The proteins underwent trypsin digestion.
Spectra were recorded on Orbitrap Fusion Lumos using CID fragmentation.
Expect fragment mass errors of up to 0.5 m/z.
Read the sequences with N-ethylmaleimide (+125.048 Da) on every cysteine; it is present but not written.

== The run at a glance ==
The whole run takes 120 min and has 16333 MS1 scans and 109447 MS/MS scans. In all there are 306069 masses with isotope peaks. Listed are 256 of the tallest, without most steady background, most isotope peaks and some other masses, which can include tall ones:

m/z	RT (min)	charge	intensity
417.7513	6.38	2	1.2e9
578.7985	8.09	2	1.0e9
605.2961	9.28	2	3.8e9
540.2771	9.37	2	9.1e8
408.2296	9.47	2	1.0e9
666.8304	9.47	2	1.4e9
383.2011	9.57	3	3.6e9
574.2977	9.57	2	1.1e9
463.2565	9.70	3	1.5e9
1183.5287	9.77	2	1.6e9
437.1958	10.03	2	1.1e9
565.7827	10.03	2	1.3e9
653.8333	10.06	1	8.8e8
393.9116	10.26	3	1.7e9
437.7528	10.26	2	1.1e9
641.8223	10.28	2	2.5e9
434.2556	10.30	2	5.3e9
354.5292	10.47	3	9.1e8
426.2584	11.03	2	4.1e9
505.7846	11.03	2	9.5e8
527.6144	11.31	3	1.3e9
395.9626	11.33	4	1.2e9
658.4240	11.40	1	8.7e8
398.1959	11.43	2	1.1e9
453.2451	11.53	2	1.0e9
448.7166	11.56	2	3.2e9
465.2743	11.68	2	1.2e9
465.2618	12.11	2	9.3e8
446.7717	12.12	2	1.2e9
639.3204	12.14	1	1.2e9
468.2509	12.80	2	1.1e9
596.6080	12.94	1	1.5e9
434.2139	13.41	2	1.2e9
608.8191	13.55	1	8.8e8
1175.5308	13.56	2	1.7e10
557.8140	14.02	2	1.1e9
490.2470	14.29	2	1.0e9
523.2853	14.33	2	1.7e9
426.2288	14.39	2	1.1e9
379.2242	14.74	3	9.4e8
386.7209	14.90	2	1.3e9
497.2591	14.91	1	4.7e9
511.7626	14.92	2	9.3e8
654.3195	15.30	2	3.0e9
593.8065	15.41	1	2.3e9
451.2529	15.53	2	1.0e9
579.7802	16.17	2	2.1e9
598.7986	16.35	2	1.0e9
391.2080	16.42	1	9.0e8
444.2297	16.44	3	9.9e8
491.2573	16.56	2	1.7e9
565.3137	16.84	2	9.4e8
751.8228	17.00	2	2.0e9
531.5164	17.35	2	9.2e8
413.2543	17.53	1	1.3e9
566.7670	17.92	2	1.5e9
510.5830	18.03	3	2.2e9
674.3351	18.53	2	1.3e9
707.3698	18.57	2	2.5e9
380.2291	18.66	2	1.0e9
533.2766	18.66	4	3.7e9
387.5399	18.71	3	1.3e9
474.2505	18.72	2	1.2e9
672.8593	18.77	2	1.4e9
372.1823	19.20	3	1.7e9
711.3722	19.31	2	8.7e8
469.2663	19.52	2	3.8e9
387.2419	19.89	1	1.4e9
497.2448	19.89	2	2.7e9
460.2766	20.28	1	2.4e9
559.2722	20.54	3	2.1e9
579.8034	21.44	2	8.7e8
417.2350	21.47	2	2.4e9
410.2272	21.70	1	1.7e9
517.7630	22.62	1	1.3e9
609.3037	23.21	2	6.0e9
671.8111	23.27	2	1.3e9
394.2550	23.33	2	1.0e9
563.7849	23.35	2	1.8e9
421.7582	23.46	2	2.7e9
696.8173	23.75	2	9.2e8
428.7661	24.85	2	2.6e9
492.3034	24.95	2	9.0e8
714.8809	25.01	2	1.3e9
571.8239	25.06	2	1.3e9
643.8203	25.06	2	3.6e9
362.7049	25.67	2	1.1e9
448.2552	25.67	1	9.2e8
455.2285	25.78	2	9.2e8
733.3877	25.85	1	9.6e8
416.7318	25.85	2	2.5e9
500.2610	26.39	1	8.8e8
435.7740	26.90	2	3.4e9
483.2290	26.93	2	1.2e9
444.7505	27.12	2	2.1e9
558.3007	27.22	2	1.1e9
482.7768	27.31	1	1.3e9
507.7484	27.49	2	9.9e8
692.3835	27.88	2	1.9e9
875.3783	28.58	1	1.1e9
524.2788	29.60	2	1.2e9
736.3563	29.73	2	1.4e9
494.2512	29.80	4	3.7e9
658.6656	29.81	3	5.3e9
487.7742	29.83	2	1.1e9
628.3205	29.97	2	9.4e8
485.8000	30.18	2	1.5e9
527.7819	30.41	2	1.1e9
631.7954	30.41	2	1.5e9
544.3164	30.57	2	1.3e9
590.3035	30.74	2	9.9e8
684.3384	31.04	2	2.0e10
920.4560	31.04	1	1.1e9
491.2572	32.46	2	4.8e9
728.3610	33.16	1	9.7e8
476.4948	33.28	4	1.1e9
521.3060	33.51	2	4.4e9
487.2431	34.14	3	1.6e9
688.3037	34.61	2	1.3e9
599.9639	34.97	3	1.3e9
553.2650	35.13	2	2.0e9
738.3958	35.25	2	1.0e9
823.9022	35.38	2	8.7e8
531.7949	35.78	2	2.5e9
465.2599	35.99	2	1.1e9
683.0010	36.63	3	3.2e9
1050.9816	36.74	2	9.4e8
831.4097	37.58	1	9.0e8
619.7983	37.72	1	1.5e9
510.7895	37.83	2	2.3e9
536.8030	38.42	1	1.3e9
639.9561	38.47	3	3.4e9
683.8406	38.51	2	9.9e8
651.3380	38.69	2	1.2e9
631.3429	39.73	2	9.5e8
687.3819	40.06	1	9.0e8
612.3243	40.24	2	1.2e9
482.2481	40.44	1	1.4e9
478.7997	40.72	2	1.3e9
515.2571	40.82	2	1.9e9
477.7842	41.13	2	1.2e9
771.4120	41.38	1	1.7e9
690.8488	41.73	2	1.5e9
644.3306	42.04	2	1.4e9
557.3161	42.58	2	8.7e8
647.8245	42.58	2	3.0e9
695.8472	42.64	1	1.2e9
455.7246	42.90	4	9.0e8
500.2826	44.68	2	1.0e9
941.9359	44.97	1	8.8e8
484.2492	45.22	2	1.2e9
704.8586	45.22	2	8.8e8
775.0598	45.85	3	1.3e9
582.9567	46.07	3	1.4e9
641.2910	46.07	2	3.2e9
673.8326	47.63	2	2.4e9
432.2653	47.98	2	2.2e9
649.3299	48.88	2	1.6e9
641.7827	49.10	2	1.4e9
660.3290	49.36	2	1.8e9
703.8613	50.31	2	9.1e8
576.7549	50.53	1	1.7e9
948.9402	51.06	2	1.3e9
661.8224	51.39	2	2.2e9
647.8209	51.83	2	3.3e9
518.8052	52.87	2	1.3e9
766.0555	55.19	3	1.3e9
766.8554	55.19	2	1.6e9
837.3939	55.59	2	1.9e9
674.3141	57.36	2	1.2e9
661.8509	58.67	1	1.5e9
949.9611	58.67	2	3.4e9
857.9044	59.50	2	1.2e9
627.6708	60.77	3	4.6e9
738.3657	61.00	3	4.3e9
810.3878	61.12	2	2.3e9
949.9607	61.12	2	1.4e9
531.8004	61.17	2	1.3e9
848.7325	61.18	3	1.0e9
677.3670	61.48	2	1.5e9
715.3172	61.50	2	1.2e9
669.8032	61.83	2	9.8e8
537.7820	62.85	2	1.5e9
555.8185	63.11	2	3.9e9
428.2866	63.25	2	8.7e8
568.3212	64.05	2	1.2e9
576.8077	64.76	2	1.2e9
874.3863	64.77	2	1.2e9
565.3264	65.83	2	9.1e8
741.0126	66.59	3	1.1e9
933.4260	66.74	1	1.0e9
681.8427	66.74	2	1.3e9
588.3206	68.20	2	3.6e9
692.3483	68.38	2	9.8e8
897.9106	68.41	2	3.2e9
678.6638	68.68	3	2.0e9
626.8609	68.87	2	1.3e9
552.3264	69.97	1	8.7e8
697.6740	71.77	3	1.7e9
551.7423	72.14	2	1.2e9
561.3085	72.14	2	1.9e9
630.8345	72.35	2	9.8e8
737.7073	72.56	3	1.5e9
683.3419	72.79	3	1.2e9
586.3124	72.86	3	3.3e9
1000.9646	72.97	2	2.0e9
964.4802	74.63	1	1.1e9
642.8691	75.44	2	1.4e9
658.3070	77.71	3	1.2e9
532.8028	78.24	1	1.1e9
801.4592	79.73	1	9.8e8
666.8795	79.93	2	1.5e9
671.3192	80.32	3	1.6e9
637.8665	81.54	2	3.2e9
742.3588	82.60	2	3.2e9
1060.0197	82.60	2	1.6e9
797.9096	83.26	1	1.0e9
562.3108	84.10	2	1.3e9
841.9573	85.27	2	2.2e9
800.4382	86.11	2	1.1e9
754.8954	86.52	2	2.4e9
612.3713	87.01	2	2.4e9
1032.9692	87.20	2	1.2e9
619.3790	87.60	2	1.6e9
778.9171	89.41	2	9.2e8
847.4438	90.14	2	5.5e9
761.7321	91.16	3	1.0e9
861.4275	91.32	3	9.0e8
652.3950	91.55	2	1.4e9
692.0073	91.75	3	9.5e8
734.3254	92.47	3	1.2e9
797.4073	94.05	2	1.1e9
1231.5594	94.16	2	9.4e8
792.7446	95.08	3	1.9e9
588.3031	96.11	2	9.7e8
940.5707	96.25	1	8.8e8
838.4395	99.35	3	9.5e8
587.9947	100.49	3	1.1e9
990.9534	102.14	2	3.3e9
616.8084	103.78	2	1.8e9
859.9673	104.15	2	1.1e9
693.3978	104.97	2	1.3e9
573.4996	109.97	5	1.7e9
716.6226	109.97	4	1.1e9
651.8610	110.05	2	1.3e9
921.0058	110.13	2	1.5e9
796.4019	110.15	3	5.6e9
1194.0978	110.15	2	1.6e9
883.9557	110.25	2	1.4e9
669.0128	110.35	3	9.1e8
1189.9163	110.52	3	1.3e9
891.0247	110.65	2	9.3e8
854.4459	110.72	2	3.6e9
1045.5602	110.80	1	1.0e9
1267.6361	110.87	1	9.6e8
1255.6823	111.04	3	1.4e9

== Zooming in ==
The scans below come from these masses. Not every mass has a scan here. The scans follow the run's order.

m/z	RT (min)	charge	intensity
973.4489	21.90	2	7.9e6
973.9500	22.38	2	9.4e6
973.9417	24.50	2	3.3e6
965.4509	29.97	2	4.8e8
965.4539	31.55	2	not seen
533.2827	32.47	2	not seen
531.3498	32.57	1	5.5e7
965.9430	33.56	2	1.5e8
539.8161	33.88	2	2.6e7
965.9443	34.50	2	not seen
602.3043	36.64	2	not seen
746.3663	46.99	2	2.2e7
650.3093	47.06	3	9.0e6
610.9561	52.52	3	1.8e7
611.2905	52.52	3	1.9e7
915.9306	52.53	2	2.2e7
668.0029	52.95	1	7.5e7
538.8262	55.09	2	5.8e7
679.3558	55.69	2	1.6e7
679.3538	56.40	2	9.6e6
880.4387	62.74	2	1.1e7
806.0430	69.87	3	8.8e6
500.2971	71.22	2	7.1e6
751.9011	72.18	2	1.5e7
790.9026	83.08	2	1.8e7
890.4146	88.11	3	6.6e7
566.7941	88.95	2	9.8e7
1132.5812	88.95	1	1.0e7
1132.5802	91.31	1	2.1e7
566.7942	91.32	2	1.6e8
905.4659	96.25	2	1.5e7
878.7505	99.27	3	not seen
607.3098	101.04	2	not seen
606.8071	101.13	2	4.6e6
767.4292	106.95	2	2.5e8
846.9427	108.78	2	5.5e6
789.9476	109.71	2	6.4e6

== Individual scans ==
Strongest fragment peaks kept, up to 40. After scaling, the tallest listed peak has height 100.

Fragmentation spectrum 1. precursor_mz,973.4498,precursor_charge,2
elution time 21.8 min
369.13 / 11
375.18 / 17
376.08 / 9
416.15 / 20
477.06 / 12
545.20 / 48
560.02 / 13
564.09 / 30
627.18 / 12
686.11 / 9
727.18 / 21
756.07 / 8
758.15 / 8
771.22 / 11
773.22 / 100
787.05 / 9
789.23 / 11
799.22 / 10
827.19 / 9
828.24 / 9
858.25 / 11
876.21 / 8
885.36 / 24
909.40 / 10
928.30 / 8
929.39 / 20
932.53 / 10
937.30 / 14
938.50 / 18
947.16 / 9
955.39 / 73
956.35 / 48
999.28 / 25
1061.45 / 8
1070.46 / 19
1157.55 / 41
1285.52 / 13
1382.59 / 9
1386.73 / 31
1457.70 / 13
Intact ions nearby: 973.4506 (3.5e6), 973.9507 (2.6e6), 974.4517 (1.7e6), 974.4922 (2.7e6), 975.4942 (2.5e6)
Ranked matches:
- M[Oxidation]VELATQSANGTYSSTNR - 90%
- MVELSTQSANGTYSSTNR - 10%
Another sequence also explains some of the peaks.
Identified fragments for the first candidate: y4 = 477.06, b5 = 560.02, y5 = 564.09, y6 = 727.18, b7-H2O = 771.22, b7 = 789.23, y7 = 828.24, b8-H2O = 858.25, b8 = 876.21, y8 = 885.36, b9-H2O = 929.39, b9 = 947.16, y9 = 999.28, b10 = 1061.45, y10 = 1070.46, y11 = 1157.55, y12 = 1285.52, b13 = 1382.59, y13 = 1386.73, y14 = 1457.70

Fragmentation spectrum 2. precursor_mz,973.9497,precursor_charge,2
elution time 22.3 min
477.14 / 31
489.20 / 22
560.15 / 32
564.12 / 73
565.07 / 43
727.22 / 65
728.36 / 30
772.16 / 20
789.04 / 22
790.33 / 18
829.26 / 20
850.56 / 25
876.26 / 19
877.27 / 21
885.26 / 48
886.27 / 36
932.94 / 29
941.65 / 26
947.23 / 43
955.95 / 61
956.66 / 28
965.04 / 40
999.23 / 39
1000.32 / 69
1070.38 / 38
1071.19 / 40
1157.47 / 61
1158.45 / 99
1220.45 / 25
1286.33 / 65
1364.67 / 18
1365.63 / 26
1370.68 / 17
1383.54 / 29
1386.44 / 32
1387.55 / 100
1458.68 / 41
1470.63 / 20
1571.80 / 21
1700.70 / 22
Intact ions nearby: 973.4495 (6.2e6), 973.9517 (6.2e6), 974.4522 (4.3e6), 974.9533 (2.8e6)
Compared with scan 1, the neutral mass is about 1.00 Da heavier. Recurring here: scan 1's b5, b8, b9, y4, y5, y6 and y8.
Ranked matches:
- M[Oxidation]VELATQSAN[Deamidated]GTYSSTNR - 80%
- M[Oxidation]VELATQ[Deamidated]SANGTYSSTNR - 5%
Identified fragments for the first candidate: y4 = 477.14, b4 = 489.20, b5 = 560.15, y5 = 564.12, y6 = 727.22, y6+i = 728.36, b7-NH3 = 772.16, b8 = 876.26, y8 = 885.26, b9 = 947.23, parent-H2O^2 = 965.04, y9 = 1000.32, y10 = 1071.19, y11 = 1158.45, b12 = 1220.45, y12 = 1286.33, b13-H2O = 1365.63, b13 = 1383.54, y13 = 1387.55, y14 = 1458.68, b14 = 1470.63, y15 = 1571.80, y16 = 1700.70

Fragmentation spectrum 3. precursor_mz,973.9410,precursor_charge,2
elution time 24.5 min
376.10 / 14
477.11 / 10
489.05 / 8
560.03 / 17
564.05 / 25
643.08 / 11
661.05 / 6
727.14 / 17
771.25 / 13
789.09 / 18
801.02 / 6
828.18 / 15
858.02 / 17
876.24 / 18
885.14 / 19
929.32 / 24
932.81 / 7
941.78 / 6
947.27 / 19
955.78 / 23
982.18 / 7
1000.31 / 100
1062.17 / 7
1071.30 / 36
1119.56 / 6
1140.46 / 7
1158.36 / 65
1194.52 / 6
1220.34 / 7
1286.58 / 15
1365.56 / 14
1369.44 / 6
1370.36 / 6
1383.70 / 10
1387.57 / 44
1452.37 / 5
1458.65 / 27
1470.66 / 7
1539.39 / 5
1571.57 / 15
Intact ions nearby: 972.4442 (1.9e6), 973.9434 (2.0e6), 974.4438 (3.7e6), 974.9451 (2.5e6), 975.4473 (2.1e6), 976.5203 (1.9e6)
Relative to scan 1, the neutral mass is about 0.98 Da heavier. The peaks in common include that scan's b7, b8, b9, y4, y5, y6, y7 and y8.
Ranked matches:
- M[Oxidation]VELATQSAN[Deamidated]GTYSSTNR - 99%
Identified fragments: b3 = 376.10, y4 = 477.11, b4 = 489.05, b5 = 560.03, y5 = 564.05, b6-H2O = 643.08, b6 = 661.05, y6 = 727.14, b7-H2O = 771.25, b7 = 789.09, y7 = 828.18, b8 = 876.24, y8 = 885.14, b9-H2O = 929.32, b9 = 947.27, y9-H2O = 982.18, y9 = 1000.31, b10 = 1062.17, y10 = 1071.30, y11-H2O = 1140.46, y11 = 1158.36, b12 = 1220.34, y12 = 1286.58, b13-H2O = 1365.56, y13-H2O = 1369.44, y13 = 1387.57, b14-H2O = 1452.37, y14 = 1458.65, b14 = 1470.66, b15-H2O = 1539.39, y15 = 1571.57

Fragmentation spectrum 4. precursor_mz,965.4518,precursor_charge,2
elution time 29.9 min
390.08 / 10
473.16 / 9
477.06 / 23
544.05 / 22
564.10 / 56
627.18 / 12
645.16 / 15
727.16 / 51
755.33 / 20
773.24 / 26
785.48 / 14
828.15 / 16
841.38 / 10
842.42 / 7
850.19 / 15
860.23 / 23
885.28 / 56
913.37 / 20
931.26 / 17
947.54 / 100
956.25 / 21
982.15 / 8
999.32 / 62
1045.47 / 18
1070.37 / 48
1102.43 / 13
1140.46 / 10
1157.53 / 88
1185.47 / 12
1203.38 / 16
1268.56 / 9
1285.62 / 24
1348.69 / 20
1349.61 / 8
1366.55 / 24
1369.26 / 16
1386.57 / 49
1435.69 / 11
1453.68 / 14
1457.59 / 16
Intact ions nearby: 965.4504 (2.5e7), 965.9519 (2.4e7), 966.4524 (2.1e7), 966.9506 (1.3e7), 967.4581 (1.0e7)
Relative to scan 1, this peptide measures about 16.00 Da lighter. The peaks in common include that scan's y7, y8, y9, y10, y11, y12, y13 and y14. Moved by the same mass: that scan's b5 to 544.05, b7 to 773.24, b8 to 860.23, b9 to 931.26, b10 to 1045.47.
Ranked matches:
- MVELATQSANGTYSSTNR - 99%
Identified fragments: y3 = 390.08, b4 = 473.16, y4 = 477.06, b5 = 544.05, y5 = 564.10, b6-H2O = 627.18, b6 = 645.16, y6 = 727.16, b7-H2O = 755.33, b7 = 773.24, y7 = 828.15, y16-H2O^2 = 841.38, y16^2 = 850.19, b8 = 860.23, y8 = 885.28, b9-H2O = 913.37, b9 = 931.26, parent-H2O^2 = 956.25, y9 = 999.32, b10 = 1045.47, y10 = 1070.37, b11 = 1102.43, y11 = 1157.53, b12-H2O = 1185.47, b12 = 1203.38, y12 = 1285.62, b13 = 1366.55, y13 = 1386.57, b14 = 1453.68, y14 = 1457.59

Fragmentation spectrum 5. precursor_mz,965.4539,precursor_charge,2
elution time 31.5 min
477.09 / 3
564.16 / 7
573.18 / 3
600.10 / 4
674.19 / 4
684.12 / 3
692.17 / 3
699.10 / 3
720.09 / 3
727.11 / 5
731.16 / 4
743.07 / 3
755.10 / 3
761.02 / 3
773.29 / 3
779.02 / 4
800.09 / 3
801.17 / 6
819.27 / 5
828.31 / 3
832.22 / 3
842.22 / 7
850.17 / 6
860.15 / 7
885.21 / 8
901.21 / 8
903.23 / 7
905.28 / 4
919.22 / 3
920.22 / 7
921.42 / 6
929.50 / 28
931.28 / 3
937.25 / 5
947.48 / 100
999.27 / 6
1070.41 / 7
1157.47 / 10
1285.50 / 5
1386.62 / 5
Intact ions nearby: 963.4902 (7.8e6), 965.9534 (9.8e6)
The same precursor as scan 4, but 2 min later. Shared peaks include that scan's y6, y7, y8, y9, y10, y11, y12 and y13.
Ranked matches:
- MVELATQSANGTYSSTNR - 99%
Identified fragments: y4 = 477.09, y5 = 564.16, y6 = 727.11, b7 = 773.29, y7 = 828.31, a8 = 832.22, b8-H2O = 842.22, b8 = 860.15, y8 = 885.21, b9 = 931.28, y9 = 999.27, y10 = 1070.41, y11 = 1157.47, y12 = 1285.50, y13 = 1386.62

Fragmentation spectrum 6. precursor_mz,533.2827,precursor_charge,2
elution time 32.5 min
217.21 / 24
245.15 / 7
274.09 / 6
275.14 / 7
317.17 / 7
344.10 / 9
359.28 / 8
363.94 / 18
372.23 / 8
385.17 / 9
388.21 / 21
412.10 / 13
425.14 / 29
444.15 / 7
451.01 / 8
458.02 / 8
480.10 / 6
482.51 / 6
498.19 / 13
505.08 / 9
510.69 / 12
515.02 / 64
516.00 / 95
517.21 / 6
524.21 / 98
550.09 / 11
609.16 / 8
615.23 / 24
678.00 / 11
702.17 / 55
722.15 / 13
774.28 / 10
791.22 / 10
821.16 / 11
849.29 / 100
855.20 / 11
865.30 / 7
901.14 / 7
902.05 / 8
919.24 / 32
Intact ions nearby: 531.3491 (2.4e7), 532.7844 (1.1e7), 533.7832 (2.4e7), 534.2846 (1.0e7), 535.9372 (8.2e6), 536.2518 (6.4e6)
Ranked matches:
- TDFSVQLQK - 99%
Identified fragments: y2 = 275.14, b3 = 363.94, y3 = 388.21, y7^2 = 425.14, b4 = 451.01, y8^2 = 482.51, y4 = 516.00, parent-H2O^2 = 524.21, b5 = 550.09, y5 = 615.23, b6 = 678.00, y6 = 702.17, b7-NH3 = 774.28, b7 = 791.22, y7 = 849.29, b8-H2O = 901.14, b8 = 919.24

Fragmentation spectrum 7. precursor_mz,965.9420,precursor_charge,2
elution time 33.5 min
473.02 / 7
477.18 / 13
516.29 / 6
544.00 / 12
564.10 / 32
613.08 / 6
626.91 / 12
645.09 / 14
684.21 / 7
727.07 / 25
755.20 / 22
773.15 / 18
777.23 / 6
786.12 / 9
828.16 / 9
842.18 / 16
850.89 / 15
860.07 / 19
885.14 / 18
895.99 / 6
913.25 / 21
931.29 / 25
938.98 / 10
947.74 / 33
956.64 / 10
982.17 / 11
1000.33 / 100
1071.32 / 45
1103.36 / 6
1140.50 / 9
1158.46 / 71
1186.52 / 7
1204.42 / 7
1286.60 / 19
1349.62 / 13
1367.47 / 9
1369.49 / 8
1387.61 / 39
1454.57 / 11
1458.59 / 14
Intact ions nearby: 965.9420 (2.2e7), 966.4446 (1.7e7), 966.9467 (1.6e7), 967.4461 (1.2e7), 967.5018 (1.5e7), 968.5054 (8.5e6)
Compared with scan 5, the neutral mass is about 0.98 Da heavier. Shared peaks include scan 5's b7, b8, b9, y4, y5, y6, y7 and y8.
Ranked matches:
- MVELATQSAN[Deamidated]GTYSSTNR - 98%
Identified fragments: b4 = 473.02, y4 = 477.18, a5 = 516.29, b5 = 544.00, y5 = 564.10, b6 = 645.09, y6 = 727.07, b7-H2O = 755.20, b7 = 773.15, y15-H2O^2 = 777.23, y15^2 = 786.12, y7 = 828.16, b8-H2O = 842.18, y16^2 = 850.89, b8 = 860.07, y8 = 885.14, b9-H2O = 913.25, b9 = 931.29, parent-H2O^2 = 956.64, y9 = 1000.33, y10 = 1071.32, b11 = 1103.36, y11-H2O = 1140.50, y11 = 1158.46, b12-H2O = 1186.52, b12 = 1204.42, y12 = 1286.60, b13-H2O = 1349.62, b13 = 1367.47, y13-H2O = 1369.49, y13 = 1387.61, b14 = 1454.57, y14 = 1458.59

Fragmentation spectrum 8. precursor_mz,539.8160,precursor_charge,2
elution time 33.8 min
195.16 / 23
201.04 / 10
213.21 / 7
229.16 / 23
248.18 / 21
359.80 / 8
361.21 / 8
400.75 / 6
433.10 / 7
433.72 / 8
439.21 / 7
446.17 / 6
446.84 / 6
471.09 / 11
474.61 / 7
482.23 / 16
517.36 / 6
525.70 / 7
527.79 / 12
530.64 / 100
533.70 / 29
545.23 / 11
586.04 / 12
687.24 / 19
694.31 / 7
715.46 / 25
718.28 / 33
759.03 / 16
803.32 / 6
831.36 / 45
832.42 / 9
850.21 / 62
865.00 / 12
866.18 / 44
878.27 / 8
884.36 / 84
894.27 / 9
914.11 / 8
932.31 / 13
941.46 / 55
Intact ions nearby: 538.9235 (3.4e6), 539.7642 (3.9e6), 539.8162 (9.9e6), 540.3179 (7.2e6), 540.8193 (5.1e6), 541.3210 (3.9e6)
Ranked matches:
- HGPLEALITK - 99%
Identified fragments: b2 = 195.16, y2 = 248.18, b7^2 = 359.80, y3 = 361.21, y8-H2O^2 = 433.72, y9^2 = 471.09, parent-H2O^2 = 530.64, y5 = 545.23, b7 = 718.28, a8 = 803.32, b8 = 831.36, b8+i = 832.42, y8 = 884.36, b9 = 932.31, y9 = 941.46

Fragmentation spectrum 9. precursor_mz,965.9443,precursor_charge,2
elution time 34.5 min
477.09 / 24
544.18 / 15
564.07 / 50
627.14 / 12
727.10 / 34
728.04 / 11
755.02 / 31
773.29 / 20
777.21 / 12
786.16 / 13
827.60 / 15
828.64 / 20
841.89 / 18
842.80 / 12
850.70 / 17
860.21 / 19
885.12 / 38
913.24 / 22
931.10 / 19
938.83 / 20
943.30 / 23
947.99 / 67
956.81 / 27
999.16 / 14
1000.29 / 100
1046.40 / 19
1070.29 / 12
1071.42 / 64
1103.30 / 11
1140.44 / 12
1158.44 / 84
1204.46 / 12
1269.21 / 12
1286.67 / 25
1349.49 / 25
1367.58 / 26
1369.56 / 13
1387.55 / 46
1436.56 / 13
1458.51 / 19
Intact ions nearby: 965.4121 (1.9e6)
Same precursor as scan 7. Shared peaks include scan 7's y8, y9, y10, y11, y12, y13, y14 and y16^2.
Ranked matches:
- MVELATQSAN[Deamidated]GTYSSTNR - 99%
Identified fragments: y4 = 477.09, b5 = 544.18, y5 = 564.07, b6-H2O = 627.14, y6 = 727.10, y6+i = 728.04, b7 = 773.29, y16^2 = 850.70, b8 = 860.21, y8 = 885.12, b9-H2O = 913.24, b9 = 931.10, parent-H2O^2 = 956.81, y9 = 1000.29, b10 = 1046.40, y10 = 1071.42, b11 = 1103.30, y11-H2O = 1140.44, y11 = 1158.44, b12 = 1204.46, y12 = 1286.67, b13-H2O = 1349.49, b13 = 1367.58, y13-H2O = 1369.56, y13 = 1387.55, b14-H2O = 1436.56, y14 = 1458.51

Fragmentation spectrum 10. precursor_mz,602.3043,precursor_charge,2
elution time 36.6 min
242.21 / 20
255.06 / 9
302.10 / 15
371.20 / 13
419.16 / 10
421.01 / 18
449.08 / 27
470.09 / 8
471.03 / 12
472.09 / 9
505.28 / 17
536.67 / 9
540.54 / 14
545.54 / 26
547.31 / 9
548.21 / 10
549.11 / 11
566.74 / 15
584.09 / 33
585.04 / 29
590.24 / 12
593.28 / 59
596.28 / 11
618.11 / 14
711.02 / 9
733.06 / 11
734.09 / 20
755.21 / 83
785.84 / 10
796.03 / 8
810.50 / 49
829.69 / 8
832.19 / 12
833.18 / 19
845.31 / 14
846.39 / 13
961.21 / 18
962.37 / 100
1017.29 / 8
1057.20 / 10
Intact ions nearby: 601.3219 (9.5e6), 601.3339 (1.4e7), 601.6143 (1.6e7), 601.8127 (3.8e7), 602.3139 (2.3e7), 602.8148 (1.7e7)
Ranked matches:
- IQEVDAQ[Deamidated]MLR - 85%
- none of these - 15%
Identified fragments: b2 = 242.21, b3 = 371.20, y3 = 419.16, b4 = 470.09, y9^2 = 545.54, y4 = 548.21, parent-H2O^2 = 593.28, y6 = 734.09, y7 = 833.18, y8 = 962.37

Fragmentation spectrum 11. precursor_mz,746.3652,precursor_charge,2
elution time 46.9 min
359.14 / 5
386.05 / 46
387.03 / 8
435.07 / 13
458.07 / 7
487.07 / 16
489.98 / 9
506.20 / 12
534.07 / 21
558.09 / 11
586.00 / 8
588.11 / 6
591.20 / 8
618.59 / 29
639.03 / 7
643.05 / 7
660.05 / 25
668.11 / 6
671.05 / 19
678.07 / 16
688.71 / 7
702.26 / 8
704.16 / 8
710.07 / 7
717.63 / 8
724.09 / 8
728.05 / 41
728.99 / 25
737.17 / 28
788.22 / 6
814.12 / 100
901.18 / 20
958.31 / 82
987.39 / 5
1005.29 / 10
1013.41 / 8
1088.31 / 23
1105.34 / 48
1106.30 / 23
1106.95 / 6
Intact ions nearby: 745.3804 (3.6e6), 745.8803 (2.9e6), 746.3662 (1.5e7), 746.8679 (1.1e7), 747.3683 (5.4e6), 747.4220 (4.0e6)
Ranked matches:
- VGVMFGSPETTPGGR - 99%
Identified fragments: y4 = 386.05, b4 = 387.03, y5 = 487.07, a5 = 506.20, b5 = 534.07, y6 = 588.11, b6 = 591.20, y12^2 = 618.59, b7-H2O = 660.05, y13^2 = 668.11, b7 = 678.07, parent-H2O^2 = 737.17, y8 = 814.12, y9 = 901.18, y10 = 958.31, b10-H2O = 987.39, b10 = 1005.29, b11-H2O or y11-NH3 = 1088.31, y11 = 1105.34

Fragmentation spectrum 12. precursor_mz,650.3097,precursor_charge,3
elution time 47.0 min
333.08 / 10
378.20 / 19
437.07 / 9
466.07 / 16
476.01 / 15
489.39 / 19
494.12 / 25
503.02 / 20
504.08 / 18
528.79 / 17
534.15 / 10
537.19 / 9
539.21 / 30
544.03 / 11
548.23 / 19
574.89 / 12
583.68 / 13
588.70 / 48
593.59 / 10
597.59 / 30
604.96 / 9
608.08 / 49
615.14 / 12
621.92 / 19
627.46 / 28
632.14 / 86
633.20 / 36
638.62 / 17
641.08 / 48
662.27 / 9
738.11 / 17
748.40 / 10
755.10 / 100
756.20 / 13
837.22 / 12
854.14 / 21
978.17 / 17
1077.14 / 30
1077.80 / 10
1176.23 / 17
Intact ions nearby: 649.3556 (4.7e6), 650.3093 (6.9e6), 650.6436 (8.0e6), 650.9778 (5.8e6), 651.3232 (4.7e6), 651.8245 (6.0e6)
Ranked matches:
- ESENQHVGDVVFNGYVR - 90%
Identified fragments: y6^2 = 378.20, y3 = 437.07, y4-H2O = 476.01, y4 = 494.12, b10-H2O^2 = 539.21, b10^2 = 548.23, b11-H2O^2 = 588.70, b11^2 = 597.59, y5 = 608.08, b12-H2O^2 = 662.27, y6-NH3 = 738.11, y6 = 755.10, y6+i = 756.20, y7-NH3 = 837.22, y7 = 854.14, b9-H2O = 978.17

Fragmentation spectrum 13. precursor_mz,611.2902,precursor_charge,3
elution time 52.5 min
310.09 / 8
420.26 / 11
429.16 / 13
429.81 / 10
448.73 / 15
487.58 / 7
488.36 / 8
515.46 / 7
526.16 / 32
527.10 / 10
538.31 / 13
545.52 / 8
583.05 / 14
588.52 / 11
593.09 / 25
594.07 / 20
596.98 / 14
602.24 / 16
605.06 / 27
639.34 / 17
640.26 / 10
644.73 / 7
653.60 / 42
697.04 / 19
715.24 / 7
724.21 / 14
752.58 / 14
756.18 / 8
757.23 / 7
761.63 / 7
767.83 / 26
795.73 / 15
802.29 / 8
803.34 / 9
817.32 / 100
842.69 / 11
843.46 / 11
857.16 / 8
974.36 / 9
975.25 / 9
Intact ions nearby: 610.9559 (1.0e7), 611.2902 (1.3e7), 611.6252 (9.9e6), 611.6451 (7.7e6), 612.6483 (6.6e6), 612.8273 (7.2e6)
Ranked matches:
- HVQIDYTGDYISEYK selected as M+1 - 99%
Identified fragments: y2 = 310.09, b7-H2O^2 = 420.26, b7^2 = 429.16, b8-H2O^2 = 448.73, y8^2 = 487.58, b9^2 = 515.46, y4 = 526.16, y4+i = 527.10, y9^2 = 538.31, b5 = 593.09, b10^2 = 596.98, parent-H2O^3 = 605.06, y5 = 639.34, b11^2 = 653.60, b12^2 = 697.04, b6 = 756.18, b13^2 = 761.63, y6 = 802.29, b14^2 = 842.69, b7 = 857.16, y8 = 974.36

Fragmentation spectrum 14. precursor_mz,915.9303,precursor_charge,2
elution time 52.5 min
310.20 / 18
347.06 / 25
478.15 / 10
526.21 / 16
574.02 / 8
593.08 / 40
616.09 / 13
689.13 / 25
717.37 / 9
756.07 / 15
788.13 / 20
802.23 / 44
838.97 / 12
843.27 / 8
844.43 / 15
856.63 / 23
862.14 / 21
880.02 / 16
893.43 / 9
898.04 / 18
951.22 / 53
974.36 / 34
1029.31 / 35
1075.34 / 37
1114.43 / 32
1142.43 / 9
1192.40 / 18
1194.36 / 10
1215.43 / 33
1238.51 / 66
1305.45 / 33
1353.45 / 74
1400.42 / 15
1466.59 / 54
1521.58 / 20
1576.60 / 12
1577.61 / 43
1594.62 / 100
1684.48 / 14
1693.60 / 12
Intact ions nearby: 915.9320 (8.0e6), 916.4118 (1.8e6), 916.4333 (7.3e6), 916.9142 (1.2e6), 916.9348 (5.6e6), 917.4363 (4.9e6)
Ranked matches:
- HVQIDYTGDYISEYK - 99%
Identified fragments: y2 = 310.20, b3-H2O = 347.06, b4 = 478.15, y4 = 526.21, b5 = 593.08, b6 = 756.07, y6 = 802.23, b14^2 = 843.27, y8 = 974.36, b9 = 1029.31, y9 = 1075.34, b10 = 1192.40, y10 = 1238.51, b11 = 1305.45, y11 = 1353.45, y12 = 1466.59, b13 = 1521.58, y13-H2O = 1576.60, y13-NH3 = 1577.61, y13 = 1594.62, y14 = 1693.60

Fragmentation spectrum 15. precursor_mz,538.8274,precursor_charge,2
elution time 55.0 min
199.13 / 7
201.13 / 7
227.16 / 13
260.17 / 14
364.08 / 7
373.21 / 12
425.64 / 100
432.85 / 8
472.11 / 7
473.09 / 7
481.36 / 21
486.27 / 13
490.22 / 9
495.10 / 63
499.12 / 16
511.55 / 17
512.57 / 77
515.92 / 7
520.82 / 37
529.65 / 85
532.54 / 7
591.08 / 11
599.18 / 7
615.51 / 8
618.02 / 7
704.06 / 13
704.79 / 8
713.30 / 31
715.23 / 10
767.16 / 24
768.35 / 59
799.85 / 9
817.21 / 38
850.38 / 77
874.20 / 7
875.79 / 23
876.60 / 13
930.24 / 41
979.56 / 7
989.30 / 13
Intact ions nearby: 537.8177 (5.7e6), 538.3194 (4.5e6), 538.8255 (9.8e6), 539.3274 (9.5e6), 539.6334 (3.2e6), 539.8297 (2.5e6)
Ranked matches:
- PEHNLLLIK - 99%
Identified fragments: a2 = 199.13, b2 = 227.16, y2 = 260.17, b3 = 364.08, y3 = 373.21, y7^2 = 425.64, y8-H2O^2 = 481.36, y4 = 486.27, y8^2 = 490.22, parent-H2O^2 = 529.65, b5 = 591.08, y5 = 599.18, b6 = 704.06, y6 = 713.30, b7 = 817.21, y7 = 850.38, b8 = 930.24, y8 = 979.56

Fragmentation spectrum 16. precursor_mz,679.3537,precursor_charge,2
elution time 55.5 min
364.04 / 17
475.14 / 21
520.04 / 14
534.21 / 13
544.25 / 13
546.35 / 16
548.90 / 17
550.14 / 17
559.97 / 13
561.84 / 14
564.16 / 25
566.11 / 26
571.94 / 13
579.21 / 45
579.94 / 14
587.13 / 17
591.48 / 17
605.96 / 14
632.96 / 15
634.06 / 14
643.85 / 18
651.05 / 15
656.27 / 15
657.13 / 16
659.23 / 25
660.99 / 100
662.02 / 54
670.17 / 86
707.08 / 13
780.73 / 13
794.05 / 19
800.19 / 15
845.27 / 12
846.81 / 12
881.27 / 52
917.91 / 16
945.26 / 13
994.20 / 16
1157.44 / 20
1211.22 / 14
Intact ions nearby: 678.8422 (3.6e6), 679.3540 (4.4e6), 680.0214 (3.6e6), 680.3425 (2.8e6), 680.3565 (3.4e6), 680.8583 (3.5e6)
Ranked matches:
- SIYLSSTMSAGIK - 99%
Identified fragments: b3 = 364.04, y5 = 475.14, b5 = 564.16, y11^2 = 579.21, b6 = 651.05, parent-H2O^2 = 670.17, y9 = 881.27, y11 = 1157.44

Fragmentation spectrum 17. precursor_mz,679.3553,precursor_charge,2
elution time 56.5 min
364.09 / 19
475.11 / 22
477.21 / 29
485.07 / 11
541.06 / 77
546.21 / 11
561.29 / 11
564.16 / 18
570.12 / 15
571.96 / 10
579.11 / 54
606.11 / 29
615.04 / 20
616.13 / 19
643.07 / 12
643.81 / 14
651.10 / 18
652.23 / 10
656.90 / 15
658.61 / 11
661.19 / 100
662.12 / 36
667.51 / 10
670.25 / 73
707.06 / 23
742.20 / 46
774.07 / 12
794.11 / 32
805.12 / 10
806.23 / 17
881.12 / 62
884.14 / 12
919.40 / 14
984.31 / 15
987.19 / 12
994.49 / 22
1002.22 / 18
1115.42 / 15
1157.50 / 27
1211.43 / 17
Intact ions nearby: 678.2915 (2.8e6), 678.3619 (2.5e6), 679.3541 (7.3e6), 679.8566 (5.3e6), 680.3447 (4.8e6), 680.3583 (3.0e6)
Same precursor as scan 16. Shared peaks include scan 16's b3, b5, b6, y5, y9, y11 and y11^2.
Ranked matches:
- SIYLSSTMSAGIK - 99%
Identified fragments: b3 = 364.09, y5 = 475.11, b4 = 477.21, b5-H2O = 546.21, b5 = 564.16, y11^2 = 579.11, y6 = 606.11, b6 = 651.10, b6+i = 652.23, parent-H2O^2 = 670.25, y7 = 707.06, y8 = 794.11, y9 = 881.12, y10 = 994.49, y11 = 1157.50, b12 = 1211.43

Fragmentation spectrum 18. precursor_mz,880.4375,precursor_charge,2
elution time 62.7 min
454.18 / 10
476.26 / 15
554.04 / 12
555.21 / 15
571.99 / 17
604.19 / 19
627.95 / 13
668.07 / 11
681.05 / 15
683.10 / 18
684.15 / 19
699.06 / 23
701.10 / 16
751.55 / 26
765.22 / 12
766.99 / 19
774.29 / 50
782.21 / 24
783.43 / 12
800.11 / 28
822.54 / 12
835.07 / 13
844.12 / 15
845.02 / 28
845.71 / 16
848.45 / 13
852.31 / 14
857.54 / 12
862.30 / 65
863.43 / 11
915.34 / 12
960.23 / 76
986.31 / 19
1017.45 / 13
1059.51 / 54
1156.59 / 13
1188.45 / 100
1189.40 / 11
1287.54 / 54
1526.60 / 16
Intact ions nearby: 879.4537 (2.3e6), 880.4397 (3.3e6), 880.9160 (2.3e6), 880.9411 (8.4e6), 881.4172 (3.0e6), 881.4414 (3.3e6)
Ranked matches:
- TGENAVEVDAGLQELSK - 99%
Identified fragments: y4 = 476.26, b6-H2O = 554.04, b6-NH3 = 555.21, b6 = 571.99, y5 = 604.19, b7-H2O = 683.10, b7-NH3 = 684.15, b7 = 701.10, y7 = 774.29, b8-H2O = 782.21, b8 = 800.11, b9 = 915.34, y9 = 960.23, b10 = 986.31, y10 = 1059.51, b12 = 1156.59, y11 = 1188.45, y11+i = 1189.40, y12 = 1287.54, b15 = 1526.60

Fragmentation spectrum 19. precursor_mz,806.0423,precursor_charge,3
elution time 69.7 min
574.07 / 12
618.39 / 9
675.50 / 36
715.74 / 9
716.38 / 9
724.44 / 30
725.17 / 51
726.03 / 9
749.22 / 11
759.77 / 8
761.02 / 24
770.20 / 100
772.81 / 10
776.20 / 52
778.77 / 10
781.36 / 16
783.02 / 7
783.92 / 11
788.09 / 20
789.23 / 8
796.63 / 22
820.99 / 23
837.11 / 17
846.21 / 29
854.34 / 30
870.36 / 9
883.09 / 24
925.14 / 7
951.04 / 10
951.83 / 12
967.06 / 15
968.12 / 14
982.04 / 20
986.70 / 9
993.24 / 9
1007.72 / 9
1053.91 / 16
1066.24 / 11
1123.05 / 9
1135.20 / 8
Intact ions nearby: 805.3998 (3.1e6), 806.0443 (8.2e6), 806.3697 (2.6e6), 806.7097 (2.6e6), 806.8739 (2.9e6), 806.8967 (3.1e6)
Ranked matches:
- HLNPTGSSVDCIVIENDGEYK selected as M+1 - 90%
Identified fragments: b12^2 = 675.50, y6 = 725.17, y6+i = 726.03, b8-H2O = 776.20, b14^2 = 781.36, y7 = 854.34, y9 = 1066.24, b20^2 = 1135.20

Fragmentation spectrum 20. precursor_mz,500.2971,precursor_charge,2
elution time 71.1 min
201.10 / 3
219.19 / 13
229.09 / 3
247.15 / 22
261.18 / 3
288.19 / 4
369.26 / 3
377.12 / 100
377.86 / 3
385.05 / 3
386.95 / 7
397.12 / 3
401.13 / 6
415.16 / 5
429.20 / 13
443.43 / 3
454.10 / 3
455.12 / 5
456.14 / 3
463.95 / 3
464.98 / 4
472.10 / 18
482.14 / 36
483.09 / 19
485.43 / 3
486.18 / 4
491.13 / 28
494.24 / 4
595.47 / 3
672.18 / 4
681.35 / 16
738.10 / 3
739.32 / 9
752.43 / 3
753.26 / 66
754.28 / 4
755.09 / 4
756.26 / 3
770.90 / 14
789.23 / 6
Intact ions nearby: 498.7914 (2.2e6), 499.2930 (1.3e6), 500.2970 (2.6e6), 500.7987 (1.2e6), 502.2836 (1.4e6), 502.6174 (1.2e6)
Ranked matches:
- VFPAIDIPK - 55%
- none of these - 45%
Identified fragments: a2 = 219.19, b2-H2O = 229.09, b2 = 247.15, y7^2 = 377.12, b4-H2O = 397.12, b4 = 415.16, y4-H2O = 454.10, y4-NH3 = 455.12, y4 = 472.10, parent-H2O^2 = 491.13, y7 = 753.26, y7+i = 754.28

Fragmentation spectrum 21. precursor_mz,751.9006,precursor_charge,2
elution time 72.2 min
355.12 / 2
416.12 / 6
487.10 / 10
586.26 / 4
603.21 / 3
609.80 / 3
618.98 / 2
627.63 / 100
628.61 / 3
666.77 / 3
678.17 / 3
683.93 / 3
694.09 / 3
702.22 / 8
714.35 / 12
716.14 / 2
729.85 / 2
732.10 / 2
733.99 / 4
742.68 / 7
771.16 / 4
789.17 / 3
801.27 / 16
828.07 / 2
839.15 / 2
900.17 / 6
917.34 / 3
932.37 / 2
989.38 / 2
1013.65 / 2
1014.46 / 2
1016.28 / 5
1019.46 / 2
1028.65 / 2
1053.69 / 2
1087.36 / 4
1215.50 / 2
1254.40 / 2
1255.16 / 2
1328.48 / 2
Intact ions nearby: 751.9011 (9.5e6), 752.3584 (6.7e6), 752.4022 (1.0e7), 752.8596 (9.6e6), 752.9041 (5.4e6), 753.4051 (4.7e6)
Ranked matches:
- FTPEQVSGAVAGAIR - 99%
Identified fragments: y4 = 416.12, y5 = 487.10, b5 = 603.21, y13^2 = 627.63, y14^2 = 678.17, b6 = 702.22, y8 = 714.35, parent-H2O^2 = 742.68, b7-H2O = 771.16, b7 = 789.17, y9 = 801.27, b9 = 917.34, b10 = 1016.28, b11 = 1087.36, b13 = 1215.50, y13 = 1254.40, b14 = 1328.48

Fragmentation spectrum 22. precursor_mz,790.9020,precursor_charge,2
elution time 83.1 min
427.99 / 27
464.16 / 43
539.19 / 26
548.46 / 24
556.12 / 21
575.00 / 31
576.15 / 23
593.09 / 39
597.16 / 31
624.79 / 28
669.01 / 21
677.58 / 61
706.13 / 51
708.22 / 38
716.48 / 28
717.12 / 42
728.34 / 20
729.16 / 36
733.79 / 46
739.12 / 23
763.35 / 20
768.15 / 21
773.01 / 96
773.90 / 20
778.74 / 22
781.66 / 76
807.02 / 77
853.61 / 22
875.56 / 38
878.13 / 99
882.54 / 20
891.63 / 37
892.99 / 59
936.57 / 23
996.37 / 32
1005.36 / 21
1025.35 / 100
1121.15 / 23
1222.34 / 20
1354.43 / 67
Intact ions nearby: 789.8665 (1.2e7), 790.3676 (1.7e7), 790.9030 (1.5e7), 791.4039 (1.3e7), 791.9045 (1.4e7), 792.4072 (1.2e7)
Ranked matches:
- ILSNQFATLEDMAK - 99%
Identified fragments: b4 = 427.99, y4 = 464.16, b5-NH3 = 539.19, b5 = 556.12, y5 = 593.09, y12^2 = 677.58, y6 = 706.13, parent-H2O^2 = 781.66, y7 = 807.02, y8 = 878.13, y9 = 1025.35, y12 = 1354.43

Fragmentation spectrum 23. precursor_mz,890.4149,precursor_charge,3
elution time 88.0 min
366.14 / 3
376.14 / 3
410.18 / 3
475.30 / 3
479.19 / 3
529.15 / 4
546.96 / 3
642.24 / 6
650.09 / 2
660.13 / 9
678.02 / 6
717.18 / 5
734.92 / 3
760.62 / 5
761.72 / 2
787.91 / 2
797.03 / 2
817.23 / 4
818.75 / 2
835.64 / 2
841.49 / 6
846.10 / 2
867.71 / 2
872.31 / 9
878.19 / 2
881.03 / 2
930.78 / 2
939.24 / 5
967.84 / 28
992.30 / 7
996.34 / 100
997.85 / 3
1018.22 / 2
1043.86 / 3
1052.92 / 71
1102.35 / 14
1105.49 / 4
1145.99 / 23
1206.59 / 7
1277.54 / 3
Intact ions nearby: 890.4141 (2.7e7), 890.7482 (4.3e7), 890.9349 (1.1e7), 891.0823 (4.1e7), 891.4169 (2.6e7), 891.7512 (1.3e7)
Ranked matches:
- AGSYSVLGGEDISMFHTANQEAAWK - 99%
Identified fragments: b6-H2O = 546.96, b7-H2O = 660.13, b7 = 678.02, y13^2 = 760.62, y7 = 846.10, y16^2 = 939.24, y17^2 = 967.84, y18^2 = 996.34, y19^2 = 1052.92, y20^2 = 1102.35, y21^2 = 1145.99

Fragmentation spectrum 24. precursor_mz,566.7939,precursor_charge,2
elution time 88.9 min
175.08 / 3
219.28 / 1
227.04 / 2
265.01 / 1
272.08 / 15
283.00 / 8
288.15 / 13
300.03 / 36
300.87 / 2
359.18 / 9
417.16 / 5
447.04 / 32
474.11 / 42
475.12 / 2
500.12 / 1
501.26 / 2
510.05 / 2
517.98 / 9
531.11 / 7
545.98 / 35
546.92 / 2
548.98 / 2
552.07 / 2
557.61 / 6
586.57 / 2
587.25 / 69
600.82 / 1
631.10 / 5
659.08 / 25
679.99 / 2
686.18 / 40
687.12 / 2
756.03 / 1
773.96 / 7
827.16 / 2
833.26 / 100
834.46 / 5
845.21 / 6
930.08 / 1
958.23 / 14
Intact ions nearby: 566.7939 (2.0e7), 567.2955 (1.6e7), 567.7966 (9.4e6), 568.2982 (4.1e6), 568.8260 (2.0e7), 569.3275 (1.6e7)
Ranked matches:
- ACFVLDAIR - 99%
Identified fragments: y1 = 175.08, a2 = 272.08, b2-NH3 = 283.00, y2 = 288.15, b2 = 300.03, y3 = 359.18, y7^2 = 417.16, b3 = 447.04, y4 = 474.11, y4+i = 475.12, a4 = 517.98, y8^2 = 531.11, b4 = 545.98, b4+i = 546.92, parent-H2O^2 = 557.61, y5 = 587.25, a5 = 631.10, b5 = 659.08, y6 = 686.18, y6+i = 687.12, b6 = 773.96, y7 = 833.26, y7+i = 834.46, b7 = 845.21, b8 = 958.23

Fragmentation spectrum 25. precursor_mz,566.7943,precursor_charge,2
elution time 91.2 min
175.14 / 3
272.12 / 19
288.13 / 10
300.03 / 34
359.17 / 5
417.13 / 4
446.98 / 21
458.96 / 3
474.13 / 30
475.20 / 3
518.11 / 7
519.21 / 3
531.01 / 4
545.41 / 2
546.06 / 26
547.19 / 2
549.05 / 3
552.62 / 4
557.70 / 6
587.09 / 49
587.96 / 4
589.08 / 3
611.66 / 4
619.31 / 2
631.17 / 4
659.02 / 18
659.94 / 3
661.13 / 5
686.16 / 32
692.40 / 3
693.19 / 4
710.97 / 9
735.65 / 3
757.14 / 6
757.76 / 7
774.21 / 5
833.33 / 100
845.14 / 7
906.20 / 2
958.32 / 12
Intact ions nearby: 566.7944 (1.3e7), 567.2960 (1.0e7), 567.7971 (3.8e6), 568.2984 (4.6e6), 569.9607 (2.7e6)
The same precursor as scan 24, but 2 min later. Recurring here: that scan's y1, y2, y3, y4, y5, y6, y7 and y7^2.
Ranked matches:
- ACFVLDAIR - 99%
Identified fragments: y1 = 175.14, a2 = 272.12, y2 = 288.13, b2 = 300.03, y3 = 359.17, y7^2 = 417.13, b3 = 446.98, y4 = 474.13, y4+i = 475.20, a4 = 518.11, b4 = 546.06, b4+i = 547.19, parent-H2O^2 = 557.70, y5 = 587.09, y5+i = 587.96, a5 = 631.17, b5 = 659.02, b5+i = 659.94, y6 = 686.16, b6 = 774.21, y7 = 833.33, b7 = 845.14, b8 = 958.32

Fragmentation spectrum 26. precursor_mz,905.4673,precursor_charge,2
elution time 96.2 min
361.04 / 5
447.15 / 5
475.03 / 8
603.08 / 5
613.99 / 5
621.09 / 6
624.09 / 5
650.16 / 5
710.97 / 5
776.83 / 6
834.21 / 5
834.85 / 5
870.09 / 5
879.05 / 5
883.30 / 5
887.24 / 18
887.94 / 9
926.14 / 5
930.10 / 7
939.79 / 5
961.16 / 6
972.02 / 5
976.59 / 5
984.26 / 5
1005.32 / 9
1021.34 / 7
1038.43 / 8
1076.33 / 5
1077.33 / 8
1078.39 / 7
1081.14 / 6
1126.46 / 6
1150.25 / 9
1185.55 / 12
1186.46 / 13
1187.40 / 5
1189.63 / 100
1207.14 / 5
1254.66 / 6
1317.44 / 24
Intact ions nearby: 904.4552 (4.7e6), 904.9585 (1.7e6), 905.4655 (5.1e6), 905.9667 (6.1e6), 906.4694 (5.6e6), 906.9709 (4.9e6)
Ranked matches:
- ESLYQPDQIIYVVDK - 90%
Identified fragments: y3 = 361.04, b4-H2O = 475.03, b5-H2O = 603.08, b5 = 621.09, b8 = 961.16, y10 = 1189.63, y11 = 1317.44

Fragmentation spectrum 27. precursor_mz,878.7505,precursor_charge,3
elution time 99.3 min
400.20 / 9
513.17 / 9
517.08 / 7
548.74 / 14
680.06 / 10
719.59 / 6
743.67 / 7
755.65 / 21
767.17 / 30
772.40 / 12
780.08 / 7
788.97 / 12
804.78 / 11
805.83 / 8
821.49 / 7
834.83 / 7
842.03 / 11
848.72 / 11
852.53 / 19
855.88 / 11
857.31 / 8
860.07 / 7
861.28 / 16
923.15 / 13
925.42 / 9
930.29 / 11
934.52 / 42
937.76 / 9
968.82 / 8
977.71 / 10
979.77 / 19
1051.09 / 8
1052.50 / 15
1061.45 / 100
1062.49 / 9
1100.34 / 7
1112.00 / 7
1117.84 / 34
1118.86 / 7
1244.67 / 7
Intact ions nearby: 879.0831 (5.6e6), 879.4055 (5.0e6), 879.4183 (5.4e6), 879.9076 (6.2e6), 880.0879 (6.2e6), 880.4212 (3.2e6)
Ranked matches:
- DGNLIYLYATHADEQYSYIDAAK - 99%
Identified fragments: b4 = 400.20, b5 = 513.17, y5 = 517.08, y6 = 680.06, y13^2 = 755.65, y7 = 767.17, b14^2 = 788.97, y21^3 = 821.49, y15^2 = 842.03, b15^2 = 852.53, y16^2 = 923.15, b16-H2O^2 = 925.42, y8 = 930.29, b16^2 = 934.52, b17-H2O^2 = 968.82, b17^2 = 977.71, y17^2 = 979.77, y18-H2O^2 = 1052.50, y18^2 = 1061.45, y19^2 = 1117.84, b22^2 = 1244.67

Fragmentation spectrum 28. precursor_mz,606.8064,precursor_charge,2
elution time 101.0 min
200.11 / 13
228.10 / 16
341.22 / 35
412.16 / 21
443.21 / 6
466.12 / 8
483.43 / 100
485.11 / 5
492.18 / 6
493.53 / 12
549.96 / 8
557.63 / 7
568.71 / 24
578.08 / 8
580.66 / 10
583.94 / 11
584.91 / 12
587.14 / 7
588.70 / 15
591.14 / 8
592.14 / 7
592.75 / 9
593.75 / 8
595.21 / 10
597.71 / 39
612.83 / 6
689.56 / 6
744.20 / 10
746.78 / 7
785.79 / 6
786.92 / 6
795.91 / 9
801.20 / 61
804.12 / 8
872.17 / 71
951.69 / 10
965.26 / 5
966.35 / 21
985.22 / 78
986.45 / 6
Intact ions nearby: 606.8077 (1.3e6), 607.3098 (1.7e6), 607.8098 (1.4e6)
Ranked matches:
- NLLAGMFGFDK - 99%
Identified fragments: a2 = 200.11, b2 = 228.10, b3 = 341.22, b4 = 412.16, y4 = 466.12, y9^2 = 493.53, y10^2 = 549.96, y5-H2O = 595.21, parent-H2O^2 = 597.71, y6 = 744.20, y7 = 801.20, b8 = 804.12, y8 = 872.17, y9 = 985.22

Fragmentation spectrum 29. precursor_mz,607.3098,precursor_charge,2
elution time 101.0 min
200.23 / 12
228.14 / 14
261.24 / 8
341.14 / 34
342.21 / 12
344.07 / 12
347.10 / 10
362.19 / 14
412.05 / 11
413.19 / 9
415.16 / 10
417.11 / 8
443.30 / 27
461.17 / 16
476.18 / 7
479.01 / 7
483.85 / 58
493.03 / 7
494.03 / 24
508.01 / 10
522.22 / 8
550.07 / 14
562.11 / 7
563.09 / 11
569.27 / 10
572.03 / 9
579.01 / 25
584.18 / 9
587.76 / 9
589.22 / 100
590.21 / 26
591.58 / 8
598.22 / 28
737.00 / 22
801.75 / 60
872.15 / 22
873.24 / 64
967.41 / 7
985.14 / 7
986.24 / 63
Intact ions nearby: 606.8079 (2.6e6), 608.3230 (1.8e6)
Ranked matches:
- NLLAGMFGFDK selected as M+1 - 35%
- none of these - 65%
Identified fragments: a2 = 200.23, b2 = 228.14, b3 = 341.14, b4 = 412.05, y9^2 = 493.03, y10^2 = 550.07, y8 = 872.15, y9-H2O = 967.41

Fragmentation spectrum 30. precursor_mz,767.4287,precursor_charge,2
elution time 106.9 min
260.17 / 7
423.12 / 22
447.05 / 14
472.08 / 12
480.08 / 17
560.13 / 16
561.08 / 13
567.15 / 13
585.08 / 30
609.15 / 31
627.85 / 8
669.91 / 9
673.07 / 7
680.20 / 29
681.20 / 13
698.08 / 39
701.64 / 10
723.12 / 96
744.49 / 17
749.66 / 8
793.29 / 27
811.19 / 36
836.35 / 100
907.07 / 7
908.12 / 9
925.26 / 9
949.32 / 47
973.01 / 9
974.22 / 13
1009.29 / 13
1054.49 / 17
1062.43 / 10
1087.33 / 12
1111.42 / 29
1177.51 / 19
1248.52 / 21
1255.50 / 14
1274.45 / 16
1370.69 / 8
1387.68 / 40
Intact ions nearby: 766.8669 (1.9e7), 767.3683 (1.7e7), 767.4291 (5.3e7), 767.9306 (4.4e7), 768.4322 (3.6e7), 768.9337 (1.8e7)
Ranked matches:
- TAIADILLNEGYIK - 99%
Identified fragments: y2 = 260.17, y3 = 423.12, b5 = 472.08, y4 = 480.08, b6-H2O = 567.15, b6 = 585.08, y5 = 609.15, b7-H2O = 680.20, b7-H2O+i = 681.20, b7 = 698.08, y6 = 723.12, b8-H2O = 793.29, b8 = 811.19, y7 = 836.35, b9 = 925.26, y8 = 949.32, b10 = 1054.49, y9 = 1062.43, b11 = 1111.42, y10 = 1177.51, y11 = 1248.52, b12 = 1274.45, b13-NH3 = 1370.69, b13 = 1387.68

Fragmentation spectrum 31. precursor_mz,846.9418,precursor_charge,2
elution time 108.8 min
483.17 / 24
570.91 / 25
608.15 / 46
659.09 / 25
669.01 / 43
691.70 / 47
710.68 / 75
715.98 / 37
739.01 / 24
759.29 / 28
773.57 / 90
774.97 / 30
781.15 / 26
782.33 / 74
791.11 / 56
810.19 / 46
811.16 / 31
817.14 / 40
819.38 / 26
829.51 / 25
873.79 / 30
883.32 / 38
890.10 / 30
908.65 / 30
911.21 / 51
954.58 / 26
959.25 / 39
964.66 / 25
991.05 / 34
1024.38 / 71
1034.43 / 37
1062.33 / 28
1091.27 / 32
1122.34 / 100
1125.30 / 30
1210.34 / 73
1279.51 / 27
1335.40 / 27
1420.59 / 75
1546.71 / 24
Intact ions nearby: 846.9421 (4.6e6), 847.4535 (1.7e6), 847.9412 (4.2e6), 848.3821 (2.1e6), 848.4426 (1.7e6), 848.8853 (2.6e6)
Ranked matches:
- SGQPIWLTAMYQGLK - 99%
Identified fragments: b5 = 483.17, y5 = 608.15, b6 = 669.01, y12^2 = 710.68, y6 = 739.01, y13^2 = 774.97, b7 = 782.33, y7 = 810.19, b8 = 883.32, y8 = 911.21, b9 = 954.58, y9 = 1024.38, y10 = 1210.34, y12 = 1420.59, b14 = 1546.71

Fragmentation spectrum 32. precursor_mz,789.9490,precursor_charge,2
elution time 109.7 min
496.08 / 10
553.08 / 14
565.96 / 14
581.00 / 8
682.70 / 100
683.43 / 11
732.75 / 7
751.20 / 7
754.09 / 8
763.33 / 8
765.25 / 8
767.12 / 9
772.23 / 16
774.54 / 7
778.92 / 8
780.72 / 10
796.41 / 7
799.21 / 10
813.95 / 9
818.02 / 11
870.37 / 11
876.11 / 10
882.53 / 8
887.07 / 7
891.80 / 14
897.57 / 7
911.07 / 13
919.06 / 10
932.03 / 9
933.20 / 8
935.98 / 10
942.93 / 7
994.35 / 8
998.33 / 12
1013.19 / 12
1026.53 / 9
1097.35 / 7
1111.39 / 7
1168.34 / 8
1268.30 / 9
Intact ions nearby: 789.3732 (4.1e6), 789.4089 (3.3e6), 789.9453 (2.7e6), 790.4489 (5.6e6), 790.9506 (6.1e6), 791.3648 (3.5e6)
Ranked matches:
- TLPVAVQAFVGSYVK - 99%
Identified fragments: y4 = 496.08, y5 = 553.08, b6 = 581.00, y13^2 = 682.70, b8-NH3 = 763.33, parent-H2O^2 = 780.72, y7 = 799.21, y8 = 870.37, y9 = 998.33, b10 = 1026.53, y10 = 1097.35, y11 = 1168.34

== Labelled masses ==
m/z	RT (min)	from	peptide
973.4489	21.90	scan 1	M[Oxidation]VELATQSANGTYSSTNR
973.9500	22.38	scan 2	M[Oxidation]VELATQSAN[Deamidated]GTYSSTNR (uncertain)
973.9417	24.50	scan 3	M[Oxidation]VELATQSAN[Deamidated]GTYSSTNR
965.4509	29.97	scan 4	MVELATQSANGTYSSTNR
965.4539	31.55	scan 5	MVELATQSANGTYSSTNR
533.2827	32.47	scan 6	TDFSVQLQK
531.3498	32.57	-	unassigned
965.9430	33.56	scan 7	MVELATQSAN[Deamidated]GTYSSTNR
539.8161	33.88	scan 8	HGPLEALITK
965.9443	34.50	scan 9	MVELATQSAN[Deamidated]GTYSSTNR
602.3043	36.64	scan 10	IQEVDAQ[Deamidated]MLR
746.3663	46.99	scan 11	VGVMFGSPETTPGGR
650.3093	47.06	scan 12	ESENQHVGDVVFNGYVR
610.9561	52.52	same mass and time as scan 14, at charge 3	HVQIDYTGDYISEYK
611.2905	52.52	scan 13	HVQIDYTGDYISEYK selected as M+1
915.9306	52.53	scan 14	HVQIDYTGDYISEYK
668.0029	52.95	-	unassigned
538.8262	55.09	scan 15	PEHNLLLIK
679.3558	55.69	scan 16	SIYLSSTMSAGIK
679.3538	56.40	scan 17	SIYLSSTMSAGIK
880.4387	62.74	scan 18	TGENAVEVDAGLQELSK
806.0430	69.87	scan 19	HLNPTGSSVDCIVIENDGEYK selected as M+1
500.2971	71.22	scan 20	VFPAIDIPK (uncertain)
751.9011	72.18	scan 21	FTPEQVSGAVAGAIR
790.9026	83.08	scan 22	ILSNQFATLEDMAK
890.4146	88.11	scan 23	AGSYSVLGGEDISMFHTANQEAAWK
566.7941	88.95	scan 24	ACFVLDAIR
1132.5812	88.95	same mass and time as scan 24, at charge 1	ACFVLDAIR
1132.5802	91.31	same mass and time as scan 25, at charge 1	ACFVLDAIR
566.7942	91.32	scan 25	ACFVLDAIR
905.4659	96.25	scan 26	ESLYQPDQIIYVVDK
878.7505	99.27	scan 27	DGNLIYLYATHADEQYSYIDAAK
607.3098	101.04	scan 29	NLLAGMFGFDK selected as M+1 (only a guess)
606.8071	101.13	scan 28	NLLAGMFGFDK
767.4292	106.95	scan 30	TAIADILLNEGYIK
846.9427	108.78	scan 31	SGQPIWLTAMYQGLK
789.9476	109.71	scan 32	TLPVAVQAFVGSYVK